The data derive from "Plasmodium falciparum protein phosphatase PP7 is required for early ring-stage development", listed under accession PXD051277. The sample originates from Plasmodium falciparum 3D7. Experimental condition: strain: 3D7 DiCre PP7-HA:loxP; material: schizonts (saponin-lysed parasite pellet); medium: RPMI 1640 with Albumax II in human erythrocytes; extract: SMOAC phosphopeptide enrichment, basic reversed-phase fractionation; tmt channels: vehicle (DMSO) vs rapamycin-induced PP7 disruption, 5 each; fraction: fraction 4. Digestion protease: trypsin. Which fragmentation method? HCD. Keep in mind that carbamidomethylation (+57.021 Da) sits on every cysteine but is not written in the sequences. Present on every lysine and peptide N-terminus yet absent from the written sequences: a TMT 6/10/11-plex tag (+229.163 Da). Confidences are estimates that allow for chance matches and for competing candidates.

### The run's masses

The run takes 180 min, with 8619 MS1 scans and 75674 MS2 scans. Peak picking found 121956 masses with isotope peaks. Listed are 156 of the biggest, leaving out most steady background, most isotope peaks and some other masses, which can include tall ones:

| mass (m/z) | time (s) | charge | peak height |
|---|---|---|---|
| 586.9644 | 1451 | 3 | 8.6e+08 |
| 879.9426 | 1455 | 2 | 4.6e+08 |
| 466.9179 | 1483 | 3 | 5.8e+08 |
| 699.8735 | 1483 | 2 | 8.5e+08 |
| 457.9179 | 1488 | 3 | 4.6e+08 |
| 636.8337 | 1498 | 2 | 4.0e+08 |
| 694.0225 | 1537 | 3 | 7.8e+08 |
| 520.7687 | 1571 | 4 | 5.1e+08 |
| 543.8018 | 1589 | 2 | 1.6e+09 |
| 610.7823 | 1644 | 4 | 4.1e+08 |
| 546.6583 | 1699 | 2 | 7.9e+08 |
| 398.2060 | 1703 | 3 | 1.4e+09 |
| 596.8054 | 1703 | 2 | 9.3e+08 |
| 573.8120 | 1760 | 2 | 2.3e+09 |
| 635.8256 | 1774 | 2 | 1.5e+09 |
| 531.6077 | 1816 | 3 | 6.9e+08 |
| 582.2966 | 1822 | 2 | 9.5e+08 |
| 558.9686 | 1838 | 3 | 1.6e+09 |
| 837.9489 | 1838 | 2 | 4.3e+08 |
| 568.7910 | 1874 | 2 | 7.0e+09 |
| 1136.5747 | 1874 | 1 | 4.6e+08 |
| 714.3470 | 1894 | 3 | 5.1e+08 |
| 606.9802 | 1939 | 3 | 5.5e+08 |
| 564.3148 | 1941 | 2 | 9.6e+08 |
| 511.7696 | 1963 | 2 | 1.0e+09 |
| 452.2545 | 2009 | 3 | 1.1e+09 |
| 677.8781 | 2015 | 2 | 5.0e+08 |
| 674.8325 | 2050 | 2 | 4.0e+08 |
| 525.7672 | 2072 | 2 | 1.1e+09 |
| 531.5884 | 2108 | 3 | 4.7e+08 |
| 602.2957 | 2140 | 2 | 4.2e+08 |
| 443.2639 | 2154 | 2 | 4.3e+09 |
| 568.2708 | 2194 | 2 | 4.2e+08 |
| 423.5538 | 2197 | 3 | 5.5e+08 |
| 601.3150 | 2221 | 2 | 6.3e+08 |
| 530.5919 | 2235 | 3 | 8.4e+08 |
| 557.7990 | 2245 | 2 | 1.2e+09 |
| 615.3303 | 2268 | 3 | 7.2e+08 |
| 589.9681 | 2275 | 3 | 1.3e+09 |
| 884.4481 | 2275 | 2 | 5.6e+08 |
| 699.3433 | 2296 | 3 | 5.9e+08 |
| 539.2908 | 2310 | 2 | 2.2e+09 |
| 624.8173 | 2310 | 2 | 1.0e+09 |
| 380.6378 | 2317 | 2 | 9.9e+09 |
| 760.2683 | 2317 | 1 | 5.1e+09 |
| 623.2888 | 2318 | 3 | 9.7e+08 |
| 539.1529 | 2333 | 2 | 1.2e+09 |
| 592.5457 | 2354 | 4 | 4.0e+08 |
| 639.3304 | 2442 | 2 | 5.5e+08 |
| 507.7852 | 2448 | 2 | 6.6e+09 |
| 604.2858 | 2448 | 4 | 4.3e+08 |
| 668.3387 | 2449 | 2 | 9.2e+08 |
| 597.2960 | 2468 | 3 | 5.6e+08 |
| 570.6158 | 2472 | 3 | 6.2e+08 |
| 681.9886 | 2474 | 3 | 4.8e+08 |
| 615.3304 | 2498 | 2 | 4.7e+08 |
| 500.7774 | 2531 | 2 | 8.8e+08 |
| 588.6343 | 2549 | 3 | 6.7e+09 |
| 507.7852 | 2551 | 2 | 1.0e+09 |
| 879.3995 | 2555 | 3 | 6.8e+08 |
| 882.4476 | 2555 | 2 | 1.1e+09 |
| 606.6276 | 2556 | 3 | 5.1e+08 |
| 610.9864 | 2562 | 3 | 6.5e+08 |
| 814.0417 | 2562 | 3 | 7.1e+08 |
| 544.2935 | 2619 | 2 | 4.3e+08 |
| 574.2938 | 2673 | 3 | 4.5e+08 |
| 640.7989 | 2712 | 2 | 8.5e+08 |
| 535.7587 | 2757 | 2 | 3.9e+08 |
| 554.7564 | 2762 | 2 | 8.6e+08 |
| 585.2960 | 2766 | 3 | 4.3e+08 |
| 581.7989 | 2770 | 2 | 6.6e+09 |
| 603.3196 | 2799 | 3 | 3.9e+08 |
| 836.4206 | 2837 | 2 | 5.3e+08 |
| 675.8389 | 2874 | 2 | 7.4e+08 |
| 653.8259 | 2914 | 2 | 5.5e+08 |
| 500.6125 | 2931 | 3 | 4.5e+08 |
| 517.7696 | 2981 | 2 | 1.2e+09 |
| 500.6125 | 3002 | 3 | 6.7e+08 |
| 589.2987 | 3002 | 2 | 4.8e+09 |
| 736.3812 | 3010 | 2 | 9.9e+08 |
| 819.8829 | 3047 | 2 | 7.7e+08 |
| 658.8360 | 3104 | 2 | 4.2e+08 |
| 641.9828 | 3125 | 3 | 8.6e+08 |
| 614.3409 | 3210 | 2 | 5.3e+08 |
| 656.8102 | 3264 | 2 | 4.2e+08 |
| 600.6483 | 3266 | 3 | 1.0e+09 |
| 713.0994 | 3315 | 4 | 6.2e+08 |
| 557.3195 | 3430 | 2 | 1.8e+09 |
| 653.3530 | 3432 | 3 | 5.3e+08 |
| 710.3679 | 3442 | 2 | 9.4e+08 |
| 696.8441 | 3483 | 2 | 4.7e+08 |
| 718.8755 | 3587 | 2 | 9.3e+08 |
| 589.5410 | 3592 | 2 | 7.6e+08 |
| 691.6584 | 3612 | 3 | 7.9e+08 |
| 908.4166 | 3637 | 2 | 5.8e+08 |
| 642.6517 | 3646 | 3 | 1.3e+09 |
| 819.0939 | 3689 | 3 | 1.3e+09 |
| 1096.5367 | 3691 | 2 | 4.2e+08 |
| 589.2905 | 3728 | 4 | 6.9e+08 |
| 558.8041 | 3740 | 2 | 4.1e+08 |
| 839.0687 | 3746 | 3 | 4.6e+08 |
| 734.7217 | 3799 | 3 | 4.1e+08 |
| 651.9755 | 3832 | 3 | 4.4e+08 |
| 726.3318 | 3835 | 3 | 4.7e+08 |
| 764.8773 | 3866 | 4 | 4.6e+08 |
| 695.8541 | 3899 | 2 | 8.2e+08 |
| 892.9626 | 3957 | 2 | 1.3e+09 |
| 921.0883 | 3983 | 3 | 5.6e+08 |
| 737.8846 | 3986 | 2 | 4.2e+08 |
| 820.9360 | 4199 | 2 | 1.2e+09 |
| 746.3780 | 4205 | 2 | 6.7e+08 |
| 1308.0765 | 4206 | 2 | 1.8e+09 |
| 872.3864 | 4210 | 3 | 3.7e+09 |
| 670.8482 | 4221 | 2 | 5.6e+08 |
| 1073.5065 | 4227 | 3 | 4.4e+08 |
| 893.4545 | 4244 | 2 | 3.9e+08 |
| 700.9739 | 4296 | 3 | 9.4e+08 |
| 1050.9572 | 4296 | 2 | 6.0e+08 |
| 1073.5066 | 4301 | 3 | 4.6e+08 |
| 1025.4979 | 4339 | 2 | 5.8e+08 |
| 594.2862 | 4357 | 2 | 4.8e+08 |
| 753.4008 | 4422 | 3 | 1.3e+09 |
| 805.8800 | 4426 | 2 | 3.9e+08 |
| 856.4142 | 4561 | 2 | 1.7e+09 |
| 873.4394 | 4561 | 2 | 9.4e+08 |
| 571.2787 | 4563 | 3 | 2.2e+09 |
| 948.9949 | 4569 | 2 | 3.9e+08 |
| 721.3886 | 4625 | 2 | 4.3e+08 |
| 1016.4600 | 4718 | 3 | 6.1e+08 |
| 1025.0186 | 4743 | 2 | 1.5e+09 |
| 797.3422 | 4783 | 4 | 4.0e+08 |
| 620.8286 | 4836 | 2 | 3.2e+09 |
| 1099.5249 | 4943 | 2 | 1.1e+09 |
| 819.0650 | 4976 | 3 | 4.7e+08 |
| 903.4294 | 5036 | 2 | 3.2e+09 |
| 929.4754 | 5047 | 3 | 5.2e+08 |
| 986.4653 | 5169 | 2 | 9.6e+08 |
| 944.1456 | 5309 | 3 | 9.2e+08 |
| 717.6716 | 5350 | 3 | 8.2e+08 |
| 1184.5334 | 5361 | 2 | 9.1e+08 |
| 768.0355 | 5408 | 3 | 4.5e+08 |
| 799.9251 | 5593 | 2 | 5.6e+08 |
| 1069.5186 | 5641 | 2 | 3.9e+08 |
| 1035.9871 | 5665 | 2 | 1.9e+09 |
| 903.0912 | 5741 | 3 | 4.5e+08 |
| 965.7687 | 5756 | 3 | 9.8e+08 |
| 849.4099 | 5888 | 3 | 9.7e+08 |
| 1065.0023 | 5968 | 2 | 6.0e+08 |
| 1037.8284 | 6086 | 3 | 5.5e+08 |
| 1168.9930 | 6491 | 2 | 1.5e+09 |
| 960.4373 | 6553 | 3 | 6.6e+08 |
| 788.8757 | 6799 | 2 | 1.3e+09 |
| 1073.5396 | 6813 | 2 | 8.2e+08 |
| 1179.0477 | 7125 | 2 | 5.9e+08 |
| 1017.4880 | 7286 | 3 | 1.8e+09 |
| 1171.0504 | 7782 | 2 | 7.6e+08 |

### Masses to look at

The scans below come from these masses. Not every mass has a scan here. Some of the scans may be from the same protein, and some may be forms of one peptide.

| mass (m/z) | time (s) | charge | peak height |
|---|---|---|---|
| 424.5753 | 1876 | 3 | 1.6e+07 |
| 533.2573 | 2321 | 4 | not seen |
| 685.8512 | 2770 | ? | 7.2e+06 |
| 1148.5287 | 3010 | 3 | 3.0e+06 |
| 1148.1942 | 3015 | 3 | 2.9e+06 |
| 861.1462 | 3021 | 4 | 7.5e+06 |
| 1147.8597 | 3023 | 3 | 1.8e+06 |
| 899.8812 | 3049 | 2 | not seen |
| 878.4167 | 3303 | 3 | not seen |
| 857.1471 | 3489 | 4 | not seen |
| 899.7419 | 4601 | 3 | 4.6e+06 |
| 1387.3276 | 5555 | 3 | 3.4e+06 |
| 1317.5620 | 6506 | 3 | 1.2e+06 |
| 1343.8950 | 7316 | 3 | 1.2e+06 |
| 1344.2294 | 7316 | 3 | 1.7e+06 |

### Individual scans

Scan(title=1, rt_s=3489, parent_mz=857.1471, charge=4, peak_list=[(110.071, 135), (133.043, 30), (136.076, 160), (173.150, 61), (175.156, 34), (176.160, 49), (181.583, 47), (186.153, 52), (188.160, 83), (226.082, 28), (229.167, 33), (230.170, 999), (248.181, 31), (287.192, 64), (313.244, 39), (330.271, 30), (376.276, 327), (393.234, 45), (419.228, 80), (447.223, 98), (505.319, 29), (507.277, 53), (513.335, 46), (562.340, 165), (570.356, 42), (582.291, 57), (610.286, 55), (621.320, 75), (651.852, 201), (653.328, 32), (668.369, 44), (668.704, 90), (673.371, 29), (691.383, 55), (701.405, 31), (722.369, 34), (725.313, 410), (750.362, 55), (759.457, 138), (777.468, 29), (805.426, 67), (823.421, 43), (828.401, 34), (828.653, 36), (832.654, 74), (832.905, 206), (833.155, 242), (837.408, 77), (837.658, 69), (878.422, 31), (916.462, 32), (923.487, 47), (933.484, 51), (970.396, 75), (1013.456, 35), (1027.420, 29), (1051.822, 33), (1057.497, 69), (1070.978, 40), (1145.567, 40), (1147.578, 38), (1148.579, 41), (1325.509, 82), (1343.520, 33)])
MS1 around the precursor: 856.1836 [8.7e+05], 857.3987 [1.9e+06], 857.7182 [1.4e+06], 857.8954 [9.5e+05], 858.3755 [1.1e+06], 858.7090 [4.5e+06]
Peak annotations: 376.28: y1 +K | 505.32: y2 +E | 562.34: y3 +G | 691.38: y4 +E | 805.43: y5 +N | 933.48: y6 +Q | 651.85: y9 2+ +NVR | 823.42: y12 2+ +VED | 668.37: y13 3+ +K | 287.19: b1 +G | 447.22: b2 +C | 610.29: b3 +Y | 725.31: b4 +D | 970.40: b6 +MN | 1027.42: b7 +G | 673.37: y4-H2O | 916.46: y6-NH3 | 1325.51: b10-H3PO4 | 1013.46: b14-H3PO4 2+ | 419.23: a2 | 582.29: a3 | 832.65: p-H3PO4 4+ | 701.41: internal DKVE | 133.04: immonium C(cam) | 136.08: immonium Y | 230.17: whole tag | 668.70: y13 3+ isotope | 832.91: p-H3PO4 4+ isotope | 833.16: p-H3PO4 4+ 2nd isotope
Best candidate: GCYDMNGS[+79.9663]NDKVEDNVRQNEGEK
Probability correct: 0.99
From: Negative elongation factor A, putative (PF3D7_0713800, Q8IBV9)

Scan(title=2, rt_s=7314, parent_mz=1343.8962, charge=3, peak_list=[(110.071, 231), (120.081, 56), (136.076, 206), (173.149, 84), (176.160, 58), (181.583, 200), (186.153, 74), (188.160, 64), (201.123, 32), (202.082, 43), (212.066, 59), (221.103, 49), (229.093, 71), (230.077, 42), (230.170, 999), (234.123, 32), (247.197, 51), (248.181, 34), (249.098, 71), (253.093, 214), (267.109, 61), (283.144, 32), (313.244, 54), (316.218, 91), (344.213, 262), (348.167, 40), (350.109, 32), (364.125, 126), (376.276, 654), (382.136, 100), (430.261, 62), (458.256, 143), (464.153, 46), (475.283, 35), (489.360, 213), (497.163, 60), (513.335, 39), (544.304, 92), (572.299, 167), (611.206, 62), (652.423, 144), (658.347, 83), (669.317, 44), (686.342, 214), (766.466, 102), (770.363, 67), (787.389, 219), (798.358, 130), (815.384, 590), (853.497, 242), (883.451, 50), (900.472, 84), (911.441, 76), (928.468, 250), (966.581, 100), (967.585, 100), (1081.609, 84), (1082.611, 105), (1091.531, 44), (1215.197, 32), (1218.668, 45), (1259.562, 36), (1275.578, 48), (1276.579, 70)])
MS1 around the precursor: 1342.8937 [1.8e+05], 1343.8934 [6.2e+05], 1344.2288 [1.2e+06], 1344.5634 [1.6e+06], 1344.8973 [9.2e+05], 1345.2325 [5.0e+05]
Peak annotations: 376.28: y1 +K | 489.36: y2 +L | 652.42: y3 +Y | 766.47: y4 +N | 853.50: y5 +S | 966.58: y6 +I | 1081.61: y7 +D | 1218.67: y8 +H | 344.21: b1 +N | 458.26: b2 +N | 572.30: b3 +N | 686.34: b4 +N | 815.38: b5 +E | 928.47: b6 +I | 1091.53: b7 +Y | 475.28: y6-NH3 2+ | 669.32: b4-NH3 | 798.36: b5-NH3 | 911.44: b6-NH3 | 1275.58: b9-H3PO4 | 316.22: a1 | 430.26: a2 | 544.30: a3 | 658.35: a4 | 787.39: a5 | 900.47: a6 | 201.12: internal IS | 202.08: internal SN | 229.09: internal NN | 230.08: internal ND | 249.10: internal EH-H2O | 253.09: internal HD | 267.11: internal EH | 364.13: internal DEH-H2O | 382.14: internal DEH | 497.16: internal DEHD | 110.07: immonium H | 120.08: immonium F | 136.08: immonium Y | 230.17: whole tag | 967.59: y6 isotope | 1082.61: y7 isotope | 1276.58: b9-H3PO4 isotope
Best candidate: NNNNEIYS[+79.9663]DTCS[+79.9663]NNNFYNDEHDISNYLK
Probability correct: 0.30
Next best: NNNNEIYS[+79.9663]DTCSNNNFY[+79.9663]NDEHDISNYLK (confidence 0.30); NNNNEIYS[+79.9663]DT[+79.9663]CSNNNFYNDEHDISNYLK (confidence 0.20); NNNNEIYSDTCS[+79.9663]NNNFY[+79.9663]NDEHDISNYLK (confidence 0.05)
Same sequence; the site is what is uncertain.
From: AP-3 complex subunit delta, putative (PF3D7_0808100, C0H4T0)

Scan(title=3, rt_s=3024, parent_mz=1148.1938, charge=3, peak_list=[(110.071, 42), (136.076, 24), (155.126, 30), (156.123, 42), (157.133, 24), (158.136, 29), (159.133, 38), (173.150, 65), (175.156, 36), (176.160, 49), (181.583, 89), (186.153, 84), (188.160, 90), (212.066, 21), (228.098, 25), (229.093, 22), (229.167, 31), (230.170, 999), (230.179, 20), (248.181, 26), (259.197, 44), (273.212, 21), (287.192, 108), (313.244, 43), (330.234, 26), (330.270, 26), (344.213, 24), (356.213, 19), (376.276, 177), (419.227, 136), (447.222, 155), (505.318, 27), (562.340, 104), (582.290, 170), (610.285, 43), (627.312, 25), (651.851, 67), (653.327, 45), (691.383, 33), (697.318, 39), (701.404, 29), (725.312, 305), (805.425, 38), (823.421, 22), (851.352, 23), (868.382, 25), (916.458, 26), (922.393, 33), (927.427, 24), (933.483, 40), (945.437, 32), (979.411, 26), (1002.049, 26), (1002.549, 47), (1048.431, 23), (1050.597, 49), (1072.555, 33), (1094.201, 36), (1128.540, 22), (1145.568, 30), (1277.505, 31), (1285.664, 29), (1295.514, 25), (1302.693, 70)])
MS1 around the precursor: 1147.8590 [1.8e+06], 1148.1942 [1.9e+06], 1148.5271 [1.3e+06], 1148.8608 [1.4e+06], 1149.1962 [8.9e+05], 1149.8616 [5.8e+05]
Peak annotations: 376.28: y1 +K | 505.32: y2 +E | 562.34: y3 +G | 691.38: y4 +E | 805.43: y5 +N | 933.48: y6 +Q | 1302.69: y9 +NVR | 651.85: y9 2+ | 823.42: y12 2+ +VED | 1002.05: y13 2+ +K | 287.19: b1 +G | 447.22: b2 +C | 610.29: b3 +Y | 725.31: b4 +D | 916.46: y6-NH3 | 1072.56: y7-NH3 | 1285.66: y9-NH3 | 922.39: b6-CH4SO | 979.41: b7-CH4SO | 259.20: a1 | 419.23: a2 | 582.29: a3 | 697.32: a4 | 701.40: internal DKVE | 136.08: immonium Y | 230.17: whole tag | 1002.55: y13 2+ isotope
Best candidate: GCYDM[+15.9949]NGS[+79.9663]NDKVEDNVRQNEGEK via the M+1 peak
Probability correct: 0.95
From: Negative elongation factor A, putative (PF3D7_0713800, Q8IBV9)

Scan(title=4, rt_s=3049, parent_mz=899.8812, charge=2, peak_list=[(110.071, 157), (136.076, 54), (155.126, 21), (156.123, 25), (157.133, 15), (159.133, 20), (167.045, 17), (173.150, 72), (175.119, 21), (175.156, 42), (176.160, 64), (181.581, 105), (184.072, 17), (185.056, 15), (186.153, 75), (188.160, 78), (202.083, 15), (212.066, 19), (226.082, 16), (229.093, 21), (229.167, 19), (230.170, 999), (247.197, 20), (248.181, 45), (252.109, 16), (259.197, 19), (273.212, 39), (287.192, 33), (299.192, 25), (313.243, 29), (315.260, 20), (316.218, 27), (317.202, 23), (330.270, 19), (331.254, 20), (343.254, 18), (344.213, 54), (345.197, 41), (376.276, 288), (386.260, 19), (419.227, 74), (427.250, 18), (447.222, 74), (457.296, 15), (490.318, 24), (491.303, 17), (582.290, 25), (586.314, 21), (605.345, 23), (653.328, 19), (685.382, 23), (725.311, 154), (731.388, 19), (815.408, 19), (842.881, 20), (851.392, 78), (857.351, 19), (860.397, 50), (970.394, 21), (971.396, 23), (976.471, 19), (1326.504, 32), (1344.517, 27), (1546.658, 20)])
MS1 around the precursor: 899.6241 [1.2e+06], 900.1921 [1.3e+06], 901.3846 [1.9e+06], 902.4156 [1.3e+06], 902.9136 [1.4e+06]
Compared with scan 1, the neutral mass is about 1626.81 Da lighter. Recurring here: that scan's b1, b2, b4, b6 and y1.
Peak annotations: 376.28: y1 +K | 491.30: y2 +D | 605.35: y3 +N | 287.19: b1 +G | 447.22: b2 +C | 725.31: b4 +YD | 970.39: b6 +MN | 731.39: y5-H3PO4 | 976.47: y7-H3PO4 | 259.20: a1 | 419.23: a2 | 582.29: a3 | 136.08: immonium Y | 230.17: whole tag | 971.40: b6 isotope
Best candidate: GCYDMNGS[+79.9663]NDK
Probability correct: 0.99
From: Negative elongation factor A, putative (PF3D7_0713800, Q8IBV9)

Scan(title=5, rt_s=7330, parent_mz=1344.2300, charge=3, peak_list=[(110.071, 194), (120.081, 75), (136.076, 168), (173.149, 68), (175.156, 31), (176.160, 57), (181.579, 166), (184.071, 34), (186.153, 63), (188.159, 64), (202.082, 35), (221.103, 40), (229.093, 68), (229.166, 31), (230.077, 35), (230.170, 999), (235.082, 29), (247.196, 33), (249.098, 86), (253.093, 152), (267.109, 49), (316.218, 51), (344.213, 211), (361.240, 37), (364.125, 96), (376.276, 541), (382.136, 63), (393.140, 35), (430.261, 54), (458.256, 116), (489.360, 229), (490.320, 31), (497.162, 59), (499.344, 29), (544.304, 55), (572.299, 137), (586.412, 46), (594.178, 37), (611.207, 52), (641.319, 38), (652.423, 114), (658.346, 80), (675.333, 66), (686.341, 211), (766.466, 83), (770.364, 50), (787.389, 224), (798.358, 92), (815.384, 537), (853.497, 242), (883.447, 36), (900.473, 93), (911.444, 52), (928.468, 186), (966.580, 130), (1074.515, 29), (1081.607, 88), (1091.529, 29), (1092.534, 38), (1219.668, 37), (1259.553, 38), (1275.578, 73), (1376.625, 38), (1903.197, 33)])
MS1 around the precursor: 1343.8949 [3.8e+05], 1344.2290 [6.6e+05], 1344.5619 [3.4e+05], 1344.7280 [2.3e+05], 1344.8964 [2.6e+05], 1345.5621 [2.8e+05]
Peak annotations: 376.28: y1 +K | 489.36: y2 +L | 652.42: y3 +Y | 766.47: y4 +N | 853.50: y5 +S | 966.58: y6 +I | 1081.61: y7 +D | 344.21: b1 +N | 458.26: b2 +N | 572.30: b3 +N | 686.34: b4 +N | 815.38: b5 +E | 928.47: b6 +I | 1091.53: b7 +Y | 798.36: b5-NH3 | 911.44: b6-NH3 | 1275.58: b9-H3PO4 | 1376.63: b10-H3PO4 | 316.22: a1 | 430.26: a2 | 544.30: a3 | 658.35: a4 | 787.39: a5 | 900.47: a6 | 184.07: internal SN-H2O | 202.08: internal SN | 229.09: internal NN | 230.08: internal ND | 249.10: internal EH-H2O | 253.09: internal HD | 267.11: internal EH | 364.13: internal DEH-H2O | 382.14: internal DEH | 497.16: internal DEHD | 110.07: immonium H | 120.08: immonium F | 136.08: immonium Y | 230.17: whole tag | 1092.53: b7 isotope
Best candidate: NNNNEIYS[+79.9663]DTCSNNNFY[+79.9663]NDEHDISNYLK via the M+1 peak
Probability correct: 0.40
Next best: NNNNEIYS[+79.9663]DTCS[+79.9663]NNNFYNDEHDISNYLK via the M+1 peak (confidence 0.40)
Same sequence; the site is what is uncertain.
From: AP-3 complex subunit delta, putative (PF3D7_0808100, C0H4T0), if the peptide is right

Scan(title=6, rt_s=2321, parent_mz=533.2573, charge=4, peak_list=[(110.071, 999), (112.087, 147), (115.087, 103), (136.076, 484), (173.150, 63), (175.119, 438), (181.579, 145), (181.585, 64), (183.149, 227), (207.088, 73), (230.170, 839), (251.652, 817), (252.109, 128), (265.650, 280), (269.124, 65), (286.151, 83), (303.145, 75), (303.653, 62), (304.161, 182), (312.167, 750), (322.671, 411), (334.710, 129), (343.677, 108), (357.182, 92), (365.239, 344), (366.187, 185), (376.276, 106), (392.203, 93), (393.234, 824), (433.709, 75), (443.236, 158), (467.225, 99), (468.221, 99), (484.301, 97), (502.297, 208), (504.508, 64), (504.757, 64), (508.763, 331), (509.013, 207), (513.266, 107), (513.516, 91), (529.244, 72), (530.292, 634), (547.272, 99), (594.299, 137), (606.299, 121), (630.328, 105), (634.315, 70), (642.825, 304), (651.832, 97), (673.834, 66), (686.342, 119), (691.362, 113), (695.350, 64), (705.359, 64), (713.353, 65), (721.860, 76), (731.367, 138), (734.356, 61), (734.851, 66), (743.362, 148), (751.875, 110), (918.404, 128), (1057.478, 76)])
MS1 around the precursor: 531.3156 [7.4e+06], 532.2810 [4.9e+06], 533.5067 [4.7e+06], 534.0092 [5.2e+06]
Peak annotations: 175.12: y1 +R | 304.16: y2 +E | 312.17: y4 2+ +YR | 433.71: y6 2+ +NE | 467.23: y10 3+ | 393.23: b1 +Y | 530.29: b2 +H | 265.65: b2 2+ | 322.67: b3 2+ +N | 731.37: b4 +S | 366.19: b4 2+ | 286.15: y2-H2O | 443.24: y3-NH3 | 606.30: y4-NH3 | 303.65: y4-NH3 2+ | 734.36: y5-H2O | 468.22: y7-H3PO4 2+ | 751.88: y12-H3PO4 2+ | 713.35: b4-H2O | 357.18: b4-H2O 2+ | 705.36: b10-H3PO4 2+ | 365.24: a1 | 502.30: a2 | 508.76: p-H3PO4 4+ | 252.11: internal HN | 110.07: immonium H | 112.09: immonium R-NH3 | 136.08: immonium Y | 230.17: whole tag | 509.01: p-H3PO4 4+ isotope
Best candidate: YHNSPIRS[+79.9663]NEYRER
Probability correct: 0.95
From: AP-3 complex subunit delta, putative (PF3D7_0808100, C0H4T0)

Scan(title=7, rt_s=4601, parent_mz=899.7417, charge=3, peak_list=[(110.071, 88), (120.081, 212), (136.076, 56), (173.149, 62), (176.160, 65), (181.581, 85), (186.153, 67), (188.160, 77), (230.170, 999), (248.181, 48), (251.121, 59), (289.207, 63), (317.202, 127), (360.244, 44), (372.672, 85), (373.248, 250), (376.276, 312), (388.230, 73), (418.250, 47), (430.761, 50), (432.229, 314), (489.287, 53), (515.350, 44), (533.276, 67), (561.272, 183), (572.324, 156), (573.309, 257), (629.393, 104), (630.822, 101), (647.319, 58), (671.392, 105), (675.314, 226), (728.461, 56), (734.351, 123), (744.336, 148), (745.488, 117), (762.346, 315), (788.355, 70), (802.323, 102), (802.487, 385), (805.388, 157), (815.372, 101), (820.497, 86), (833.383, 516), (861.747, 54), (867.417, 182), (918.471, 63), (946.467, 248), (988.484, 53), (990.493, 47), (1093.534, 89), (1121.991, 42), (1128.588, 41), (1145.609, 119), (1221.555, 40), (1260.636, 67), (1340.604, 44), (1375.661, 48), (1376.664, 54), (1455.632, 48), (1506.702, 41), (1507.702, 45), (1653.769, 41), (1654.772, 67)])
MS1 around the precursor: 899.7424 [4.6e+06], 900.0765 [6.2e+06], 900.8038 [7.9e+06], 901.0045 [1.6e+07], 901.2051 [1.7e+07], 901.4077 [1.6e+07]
Peak annotations: 376.28: y1 +K | 745.49: y4 +VNR | 373.25: y4 2+ | 430.76: y5 2+ +D | 317.20: b1 +S | 432.23: b2 +D | 561.27: b3 +E | 675.31: b4 +N | 762.35: b5 +S | 833.38: b6 +A | 946.47: b7 +I | 1093.53: b8 +F | 515.35: y2-NH3 | 629.39: y3-NH3 | 728.46: y4-NH3 | 1145.61: y8-H3PO4 | 573.31: y8-H3PO4 2+ | 1260.64: y9-H3PO4 | 1340.60: y9-H2O | 630.82: y9-H3PO4 2+ | 1375.66: y10-H3PO4 | 1455.63: y10-H2O | 1506.70: y11-H3PO4 | 1653.77: y12-H3PO4 | 744.34: b5-H2O | 815.37: b6-H2O | 289.21: a1 | 533.28: a3 | 647.32: a4 | 734.35: a5 | 805.39: a6 | 918.47: a7 | 120.08: immonium F | 230.17: whole tag | 1376.66: y10-H3PO4 isotope | 1507.70: y11-H3PO4 isotope | 1654.77: y12-H3PO4 isotope
Best candidate: SDENSAIFMDDSES[+79.9663]DVNRK
Probability correct: 0.50
Next best: SDENSAIFMDDS[+79.9663]ESDVNRK (confidence 0.50)
Same sequence; the site is what is uncertain.
From: tyrosine--tRNA ligase (PF3D7_0807900, Q8IAR7)

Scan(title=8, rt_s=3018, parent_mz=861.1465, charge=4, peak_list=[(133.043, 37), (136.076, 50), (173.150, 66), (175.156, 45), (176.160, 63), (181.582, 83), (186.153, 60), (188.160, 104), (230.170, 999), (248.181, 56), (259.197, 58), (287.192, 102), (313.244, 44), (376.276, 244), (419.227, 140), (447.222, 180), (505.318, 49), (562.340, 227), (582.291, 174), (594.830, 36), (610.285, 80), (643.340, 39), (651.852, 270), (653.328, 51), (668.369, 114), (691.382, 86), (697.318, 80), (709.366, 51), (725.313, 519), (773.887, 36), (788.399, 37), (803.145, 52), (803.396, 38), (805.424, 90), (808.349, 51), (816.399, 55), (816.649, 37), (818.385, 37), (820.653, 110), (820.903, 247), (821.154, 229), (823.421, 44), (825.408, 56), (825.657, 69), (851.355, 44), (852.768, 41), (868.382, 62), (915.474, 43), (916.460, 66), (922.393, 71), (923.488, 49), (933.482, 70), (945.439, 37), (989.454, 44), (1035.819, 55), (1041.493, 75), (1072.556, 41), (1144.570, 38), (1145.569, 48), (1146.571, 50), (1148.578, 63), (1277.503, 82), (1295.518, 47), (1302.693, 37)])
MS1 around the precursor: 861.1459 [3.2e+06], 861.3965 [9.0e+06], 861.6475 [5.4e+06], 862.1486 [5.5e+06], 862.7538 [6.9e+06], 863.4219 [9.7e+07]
Relative to scan 1, this peptide measures about 16.00 Da heavier. Recurring here: that scan's y2, y3, y4, y5, y6, y9 2+, y12 2+ and y13 3+.
Peak annotations: 376.28: y1 +K | 505.32: y2 +E | 562.34: y3 +G | 691.38: y4 +E | 805.42: y5 +N | 933.48: y6 +Q | 594.83: y8 2+ +VR | 1302.69: y9 +N | 651.85: y9 2+ | 709.37: y10 2+ +D | 773.89: y11 2+ +E | 823.42: y12 2+ +V | 668.37: y13 3+ +K | 287.19: b1 +G | 447.22: b2 +C | 610.29: b3 +Y | 725.31: b4 +D | 788.40: y5-NH3 | 915.47: y6-H2O | 916.46: y6-NH3 | 1072.56: y7-NH3 | 643.34: y9-NH3 2+ | 808.35: b5-CH4SO | 922.39: b6-CH4SO | 259.20: a1 | 419.23: a2 | 582.29: a3 | 697.32: a4 | 133.04: immonium C(cam) | 136.08: immonium Y | 230.17: whole tag
Best candidate: GCYDM[+15.9949]NGS[+79.9663]NDKVEDNVRQNEGEK
Probability correct: 0.99
From: Negative elongation factor A, putative (PF3D7_0713800, Q8IBV9)

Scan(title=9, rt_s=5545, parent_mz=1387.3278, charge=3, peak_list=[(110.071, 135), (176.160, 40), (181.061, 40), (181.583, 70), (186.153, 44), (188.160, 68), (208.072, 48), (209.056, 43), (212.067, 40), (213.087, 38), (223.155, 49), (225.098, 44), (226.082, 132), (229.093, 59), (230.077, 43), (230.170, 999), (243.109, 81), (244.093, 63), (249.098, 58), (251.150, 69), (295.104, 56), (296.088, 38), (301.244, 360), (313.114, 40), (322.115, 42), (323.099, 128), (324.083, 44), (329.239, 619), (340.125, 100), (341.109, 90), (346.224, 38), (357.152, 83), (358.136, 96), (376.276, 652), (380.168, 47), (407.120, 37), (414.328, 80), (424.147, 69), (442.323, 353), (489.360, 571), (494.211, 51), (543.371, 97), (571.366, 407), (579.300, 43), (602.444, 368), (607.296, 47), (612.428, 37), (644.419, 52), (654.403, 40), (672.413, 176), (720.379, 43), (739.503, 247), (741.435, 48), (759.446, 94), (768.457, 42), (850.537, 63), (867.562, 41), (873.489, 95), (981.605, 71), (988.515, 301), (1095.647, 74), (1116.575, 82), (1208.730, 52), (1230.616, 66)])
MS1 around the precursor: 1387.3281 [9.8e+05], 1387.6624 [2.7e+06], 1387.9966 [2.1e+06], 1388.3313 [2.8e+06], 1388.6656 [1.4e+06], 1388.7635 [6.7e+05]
Peak annotations: 376.28: y1 +K | 489.36: y2 +L | 602.44: y3 +L | 739.50: y4 +H | 867.56: y5 +Q | 981.61: y6 +N | 1095.65: y7 +N | 1208.73: y8 +L | 329.24: b1 +V | 442.32: b2 +I | 571.37: b3 +E | 672.41: b4 +T | 759.45: b5 +S | 873.49: b6 +N | 988.52: b7 +D | 1116.58: b8 +Q | 1230.62: b9 +N | 850.54: y5-NH3 | 654.40: b4-H2O | 741.44: b5-H2O | 301.24: a1 | 414.33: a2 | 543.37: a3 | 644.42: a4 | 223.16: internal HL-CO | 229.09: internal NN | 230.08: internal ND | 243.11: internal QN | 244.09: internal DQ | 251.15: internal HL | 357.15: internal NQN | 358.14: internal NDQ | 380.17: internal NQH | 494.21: internal NNQH | 110.07: immonium H | 230.17: whole tag
Best candidate: VIETSNDQNQNNQNDQNDQQS[+79.9663]DILNNQHLLK
Probability correct: 0.99
From: Uncharacterized protein (PF3D7_0616300, C6KT04)

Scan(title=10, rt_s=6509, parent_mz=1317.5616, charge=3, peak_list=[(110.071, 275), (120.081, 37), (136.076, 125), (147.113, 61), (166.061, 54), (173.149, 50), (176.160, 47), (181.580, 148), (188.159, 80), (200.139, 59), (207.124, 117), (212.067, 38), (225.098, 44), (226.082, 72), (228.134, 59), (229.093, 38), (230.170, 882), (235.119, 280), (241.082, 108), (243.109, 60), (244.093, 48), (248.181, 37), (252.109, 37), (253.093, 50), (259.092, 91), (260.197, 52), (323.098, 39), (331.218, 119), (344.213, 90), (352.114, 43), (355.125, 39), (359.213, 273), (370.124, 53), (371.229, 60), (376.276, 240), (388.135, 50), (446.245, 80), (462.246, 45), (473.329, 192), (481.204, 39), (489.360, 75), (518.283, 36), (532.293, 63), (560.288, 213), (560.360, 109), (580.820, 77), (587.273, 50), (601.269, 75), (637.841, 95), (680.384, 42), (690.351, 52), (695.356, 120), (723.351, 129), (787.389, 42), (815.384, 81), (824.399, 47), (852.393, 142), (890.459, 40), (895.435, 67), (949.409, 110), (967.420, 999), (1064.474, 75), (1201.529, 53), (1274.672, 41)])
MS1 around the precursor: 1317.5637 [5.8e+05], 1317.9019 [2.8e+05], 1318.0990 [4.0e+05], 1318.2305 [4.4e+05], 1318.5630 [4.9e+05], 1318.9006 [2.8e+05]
Peak annotations: 376.28: y1 +K | 489.36: y2 +L | 344.21: b1 +N | 815.38: b5 | 532.29: y7-H2O 2+ | 723.35: y10-NH3 2+ | 787.39: a5 | 110.07: immonium H | 120.08: immonium F | 136.08: immonium Y | 230.17: whole tag
Best candidate: NNNNEIY[+79.9663]SDTCSNN[+0.9840]NFYNDEHDISNYLK
Probability correct: 0.10
Next best: NNNNEIY[+79.9663]SDTCSNNN[+0.9840]FYNDEHDISNYLK (confidence 0.10); NNNNEIY[+79.9663]SDTCSN[+0.9840]NNFYNDEHDISNYLK (confidence 0.10); NNNNEIY[+79.9663]SDTCSNNNFYN[+0.9840]DEHDISNYLK (confidence 0.05)
From: AP-3 complex subunit delta, putative (PF3D7_0808100, C0H4T0), if the peptide is right

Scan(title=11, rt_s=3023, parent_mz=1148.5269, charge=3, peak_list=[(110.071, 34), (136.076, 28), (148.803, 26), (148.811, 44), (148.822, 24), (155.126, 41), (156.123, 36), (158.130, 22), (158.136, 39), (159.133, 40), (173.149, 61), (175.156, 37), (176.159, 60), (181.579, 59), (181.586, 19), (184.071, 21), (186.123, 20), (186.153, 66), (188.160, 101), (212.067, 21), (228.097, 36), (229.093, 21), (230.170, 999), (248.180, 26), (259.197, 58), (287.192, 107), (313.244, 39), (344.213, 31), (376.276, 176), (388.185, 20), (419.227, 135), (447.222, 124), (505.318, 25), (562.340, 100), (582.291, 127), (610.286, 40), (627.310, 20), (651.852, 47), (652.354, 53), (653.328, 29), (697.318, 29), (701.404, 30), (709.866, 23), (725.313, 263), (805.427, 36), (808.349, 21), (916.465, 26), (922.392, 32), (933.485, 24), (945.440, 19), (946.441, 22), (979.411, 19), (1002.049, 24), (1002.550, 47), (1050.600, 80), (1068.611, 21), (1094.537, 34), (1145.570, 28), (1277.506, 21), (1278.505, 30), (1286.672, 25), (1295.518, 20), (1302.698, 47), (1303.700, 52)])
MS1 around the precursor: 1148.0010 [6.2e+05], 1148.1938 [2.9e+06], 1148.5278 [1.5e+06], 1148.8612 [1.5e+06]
Peak annotations: 376.28: y1 +K | 505.32: y2 +E | 562.34: y3 +G | 805.43: y5 +NE | 933.49: y6 +Q | 1302.70: y9 +NVR | 651.85: y9 2+ | 1002.05: y13 2+ | 287.19: b1 +G | 447.22: b2 +C | 610.29: b3 +Y | 725.31: b4 +D | 916.47: y6-NH3 | 808.35: b5-CH4SO | 922.39: b6-CH4SO | 979.41: b7-CH4SO | 259.20: a1 | 419.23: a2 | 582.29: a3 | 697.32: a4 | 701.40: internal DKVE | 136.08: immonium Y | 230.17: whole tag | 652.35: y9 2+ isotope | 1002.55: y13 2+ isotope | 1303.70: y9 isotope
Best candidate: GCYDM[+15.9949]NGS[+79.9663]NDKVEDNVRQNEGEK via the M+2 peak
Probability correct: 0.85
Next best: GCYDM[+15.9949]N[+0.9840]GS[+79.9663]NDKVEDNVRQNEGEK via the M+1 peak (confidence 0.10)
Either deamidation, or the instrument picked a heavier isotope.
From: Negative elongation factor A, putative (PF3D7_0713800, Q8IBV9)

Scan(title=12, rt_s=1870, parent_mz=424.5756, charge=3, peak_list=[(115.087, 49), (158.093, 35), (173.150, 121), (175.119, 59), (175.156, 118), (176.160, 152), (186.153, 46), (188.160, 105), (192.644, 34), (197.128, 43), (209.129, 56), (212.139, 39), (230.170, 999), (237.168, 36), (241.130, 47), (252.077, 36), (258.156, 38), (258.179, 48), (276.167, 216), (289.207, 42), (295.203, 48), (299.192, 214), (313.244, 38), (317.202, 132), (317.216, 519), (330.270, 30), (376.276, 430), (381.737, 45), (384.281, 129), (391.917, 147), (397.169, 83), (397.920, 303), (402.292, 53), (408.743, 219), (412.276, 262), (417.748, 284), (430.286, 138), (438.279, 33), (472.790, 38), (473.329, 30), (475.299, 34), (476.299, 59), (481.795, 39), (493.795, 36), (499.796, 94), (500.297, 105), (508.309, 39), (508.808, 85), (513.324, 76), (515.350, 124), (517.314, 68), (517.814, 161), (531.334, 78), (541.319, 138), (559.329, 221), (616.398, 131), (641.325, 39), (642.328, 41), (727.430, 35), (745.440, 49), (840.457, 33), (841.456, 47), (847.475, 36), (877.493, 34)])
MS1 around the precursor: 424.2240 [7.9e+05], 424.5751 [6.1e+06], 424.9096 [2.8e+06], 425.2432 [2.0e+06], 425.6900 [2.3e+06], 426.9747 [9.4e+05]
Peak annotations: 376.28: y1 +K | 317.22: y4 2+ +GSL | 381.74: y5 2+ +E | 438.28: y6 2+ +L | 397.17: b1 +S[+79.9663] | 616.40: y4-NH3 | 745.44: y5-NH3 | 412.28: b2-H3PO4 | 541.32: b3-H3PO4 | 391.92: p-H3PO4 3+
Best candidate: S[+79.9663]LEGSLK
Probability correct: 0.50
Next best: S[+79.9663]LFAAPK (confidence 0.10)
Another sequence also explains some of the peaks.

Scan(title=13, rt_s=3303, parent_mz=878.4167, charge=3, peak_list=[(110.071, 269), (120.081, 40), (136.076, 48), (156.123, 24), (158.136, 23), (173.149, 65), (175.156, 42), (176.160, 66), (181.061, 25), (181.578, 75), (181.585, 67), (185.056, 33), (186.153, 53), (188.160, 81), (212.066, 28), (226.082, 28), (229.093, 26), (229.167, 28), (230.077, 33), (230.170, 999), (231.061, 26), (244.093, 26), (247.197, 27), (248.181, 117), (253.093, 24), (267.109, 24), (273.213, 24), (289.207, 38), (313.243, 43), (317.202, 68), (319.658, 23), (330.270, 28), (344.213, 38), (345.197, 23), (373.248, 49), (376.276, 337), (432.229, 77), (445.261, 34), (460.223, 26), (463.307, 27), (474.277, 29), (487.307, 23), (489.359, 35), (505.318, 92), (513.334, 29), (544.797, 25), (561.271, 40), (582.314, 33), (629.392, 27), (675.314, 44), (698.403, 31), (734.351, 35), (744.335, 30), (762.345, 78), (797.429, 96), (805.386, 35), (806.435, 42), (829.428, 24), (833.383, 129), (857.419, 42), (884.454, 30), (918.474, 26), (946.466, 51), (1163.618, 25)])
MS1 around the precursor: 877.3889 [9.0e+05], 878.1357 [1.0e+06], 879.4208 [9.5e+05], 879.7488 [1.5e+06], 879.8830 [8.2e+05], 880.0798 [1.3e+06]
Peak annotations: 376.28: y1 +K | 373.25: y4 2+ +VNR | 474.28: y6 2+ +SD | 1163.62: y8 +SE | 582.31: y8 2+ | 317.20: b1 +S | 432.23: b2 +D | 561.27: b3 +E | 675.31: b4 +N | 762.35: b5 +S | 833.38: b6 +A | 946.47: b7 +I | 629.39: y3-NH3 | 744.34: b5-H2O | 289.21: a1 | 734.35: a5 | 805.39: a6 | 918.47: a7 | 120.08: immonium F | 230.17: whole tag
Best candidate: SDENSAIFM[+15.9949]DDSESDVNRK
Probability correct: 0.99
From: tyrosine--tRNA ligase (PF3D7_0807900, Q8IAR7)

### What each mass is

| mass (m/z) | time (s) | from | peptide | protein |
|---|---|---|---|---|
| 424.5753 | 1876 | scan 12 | S[+79.9663]LEGSLK (only a guess) | - |
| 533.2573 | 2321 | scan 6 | YHNSPIRS[+79.9663]NEYRER | AP-3 complex subunit delta, putative (C0H4T0) |
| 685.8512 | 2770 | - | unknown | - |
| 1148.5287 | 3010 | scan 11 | GCYDM[+15.9949]NGS[+79.9663]NDKVEDNVRQNEGEK via the M+2 peak | Negative elongation factor A, putative (Q8IBV9) |
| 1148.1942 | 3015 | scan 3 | GCYDM[+15.9949]NGS[+79.9663]NDKVEDNVRQNEGEK via the M+1 peak | Negative elongation factor A, putative (Q8IBV9) |
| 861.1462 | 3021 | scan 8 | GCYDM[+15.9949]NGS[+79.9663]NDKVEDNVRQNEGEK | Negative elongation factor A, putative (Q8IBV9) |
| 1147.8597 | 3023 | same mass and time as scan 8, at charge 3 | GCYDM[+15.9949]NGS[+79.9663]NDKVEDNVRQNEGEK | Negative elongation factor A, putative (Q8IBV9) |
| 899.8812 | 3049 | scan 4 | GCYDMNGS[+79.9663]NDK | Negative elongation factor A, putative (Q8IBV9) |
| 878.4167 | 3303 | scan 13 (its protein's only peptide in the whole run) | SDENSAIFM[+15.9949]DDSESDVNRK | tyrosine--tRNA ligase (Q8IAR7) (rests on one peptide) |
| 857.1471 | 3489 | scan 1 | GCYDMNGS[+79.9663]NDKVEDNVRQNEGEK | Negative elongation factor A, putative (Q8IBV9) |
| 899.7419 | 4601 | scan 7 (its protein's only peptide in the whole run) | SDENSAIFMDDSES[+79.9663]DVNRK (site uncertain) | tyrosine--tRNA ligase (Q8IAR7) (rests on one peptide) |
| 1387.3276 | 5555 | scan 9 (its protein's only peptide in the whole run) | VIETSNDQNQNNQNDQNDQQS[+79.9663]DILNNQHLLK | Uncharacterized protein (C6KT04) (rests on one peptide) |
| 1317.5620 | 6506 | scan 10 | NNNNEIY[+79.9663]SDTCSNN[+0.9840]NFYNDEHDISNYLK (only a guess) | AP-3 complex subunit delta, putative (C0H4T0), if the peptide is right |
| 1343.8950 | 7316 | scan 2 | NNNNEIYS[+79.9663]DTCS[+79.9663]NNNFYNDEHDISNYLK (site uncertain) | AP-3 complex subunit delta, putative (C0H4T0) |
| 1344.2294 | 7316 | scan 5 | NNNNEIYS[+79.9663]DTCSNNNFY[+79.9663]NDEHDISNYLK via the M+1 peak (only a guess) | AP-3 complex subunit delta, putative (C0H4T0), if the peptide is right |

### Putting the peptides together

- Scans 1, 3, 4, 8 and 11: 2 peptides of Negative elongation factor A, putative (PF3D7_0713800, Q8IBV9). These scans cover residues 10-32 of its 240 residues.
- Scans 2 and 6: 2 peptides of AP-3 complex subunit delta, putative (PF3D7_0808100, C0H4T0). These scans cover residues 375-388 and 450-477 of its 1609 residues. Scans 5 and 10 may belong here too.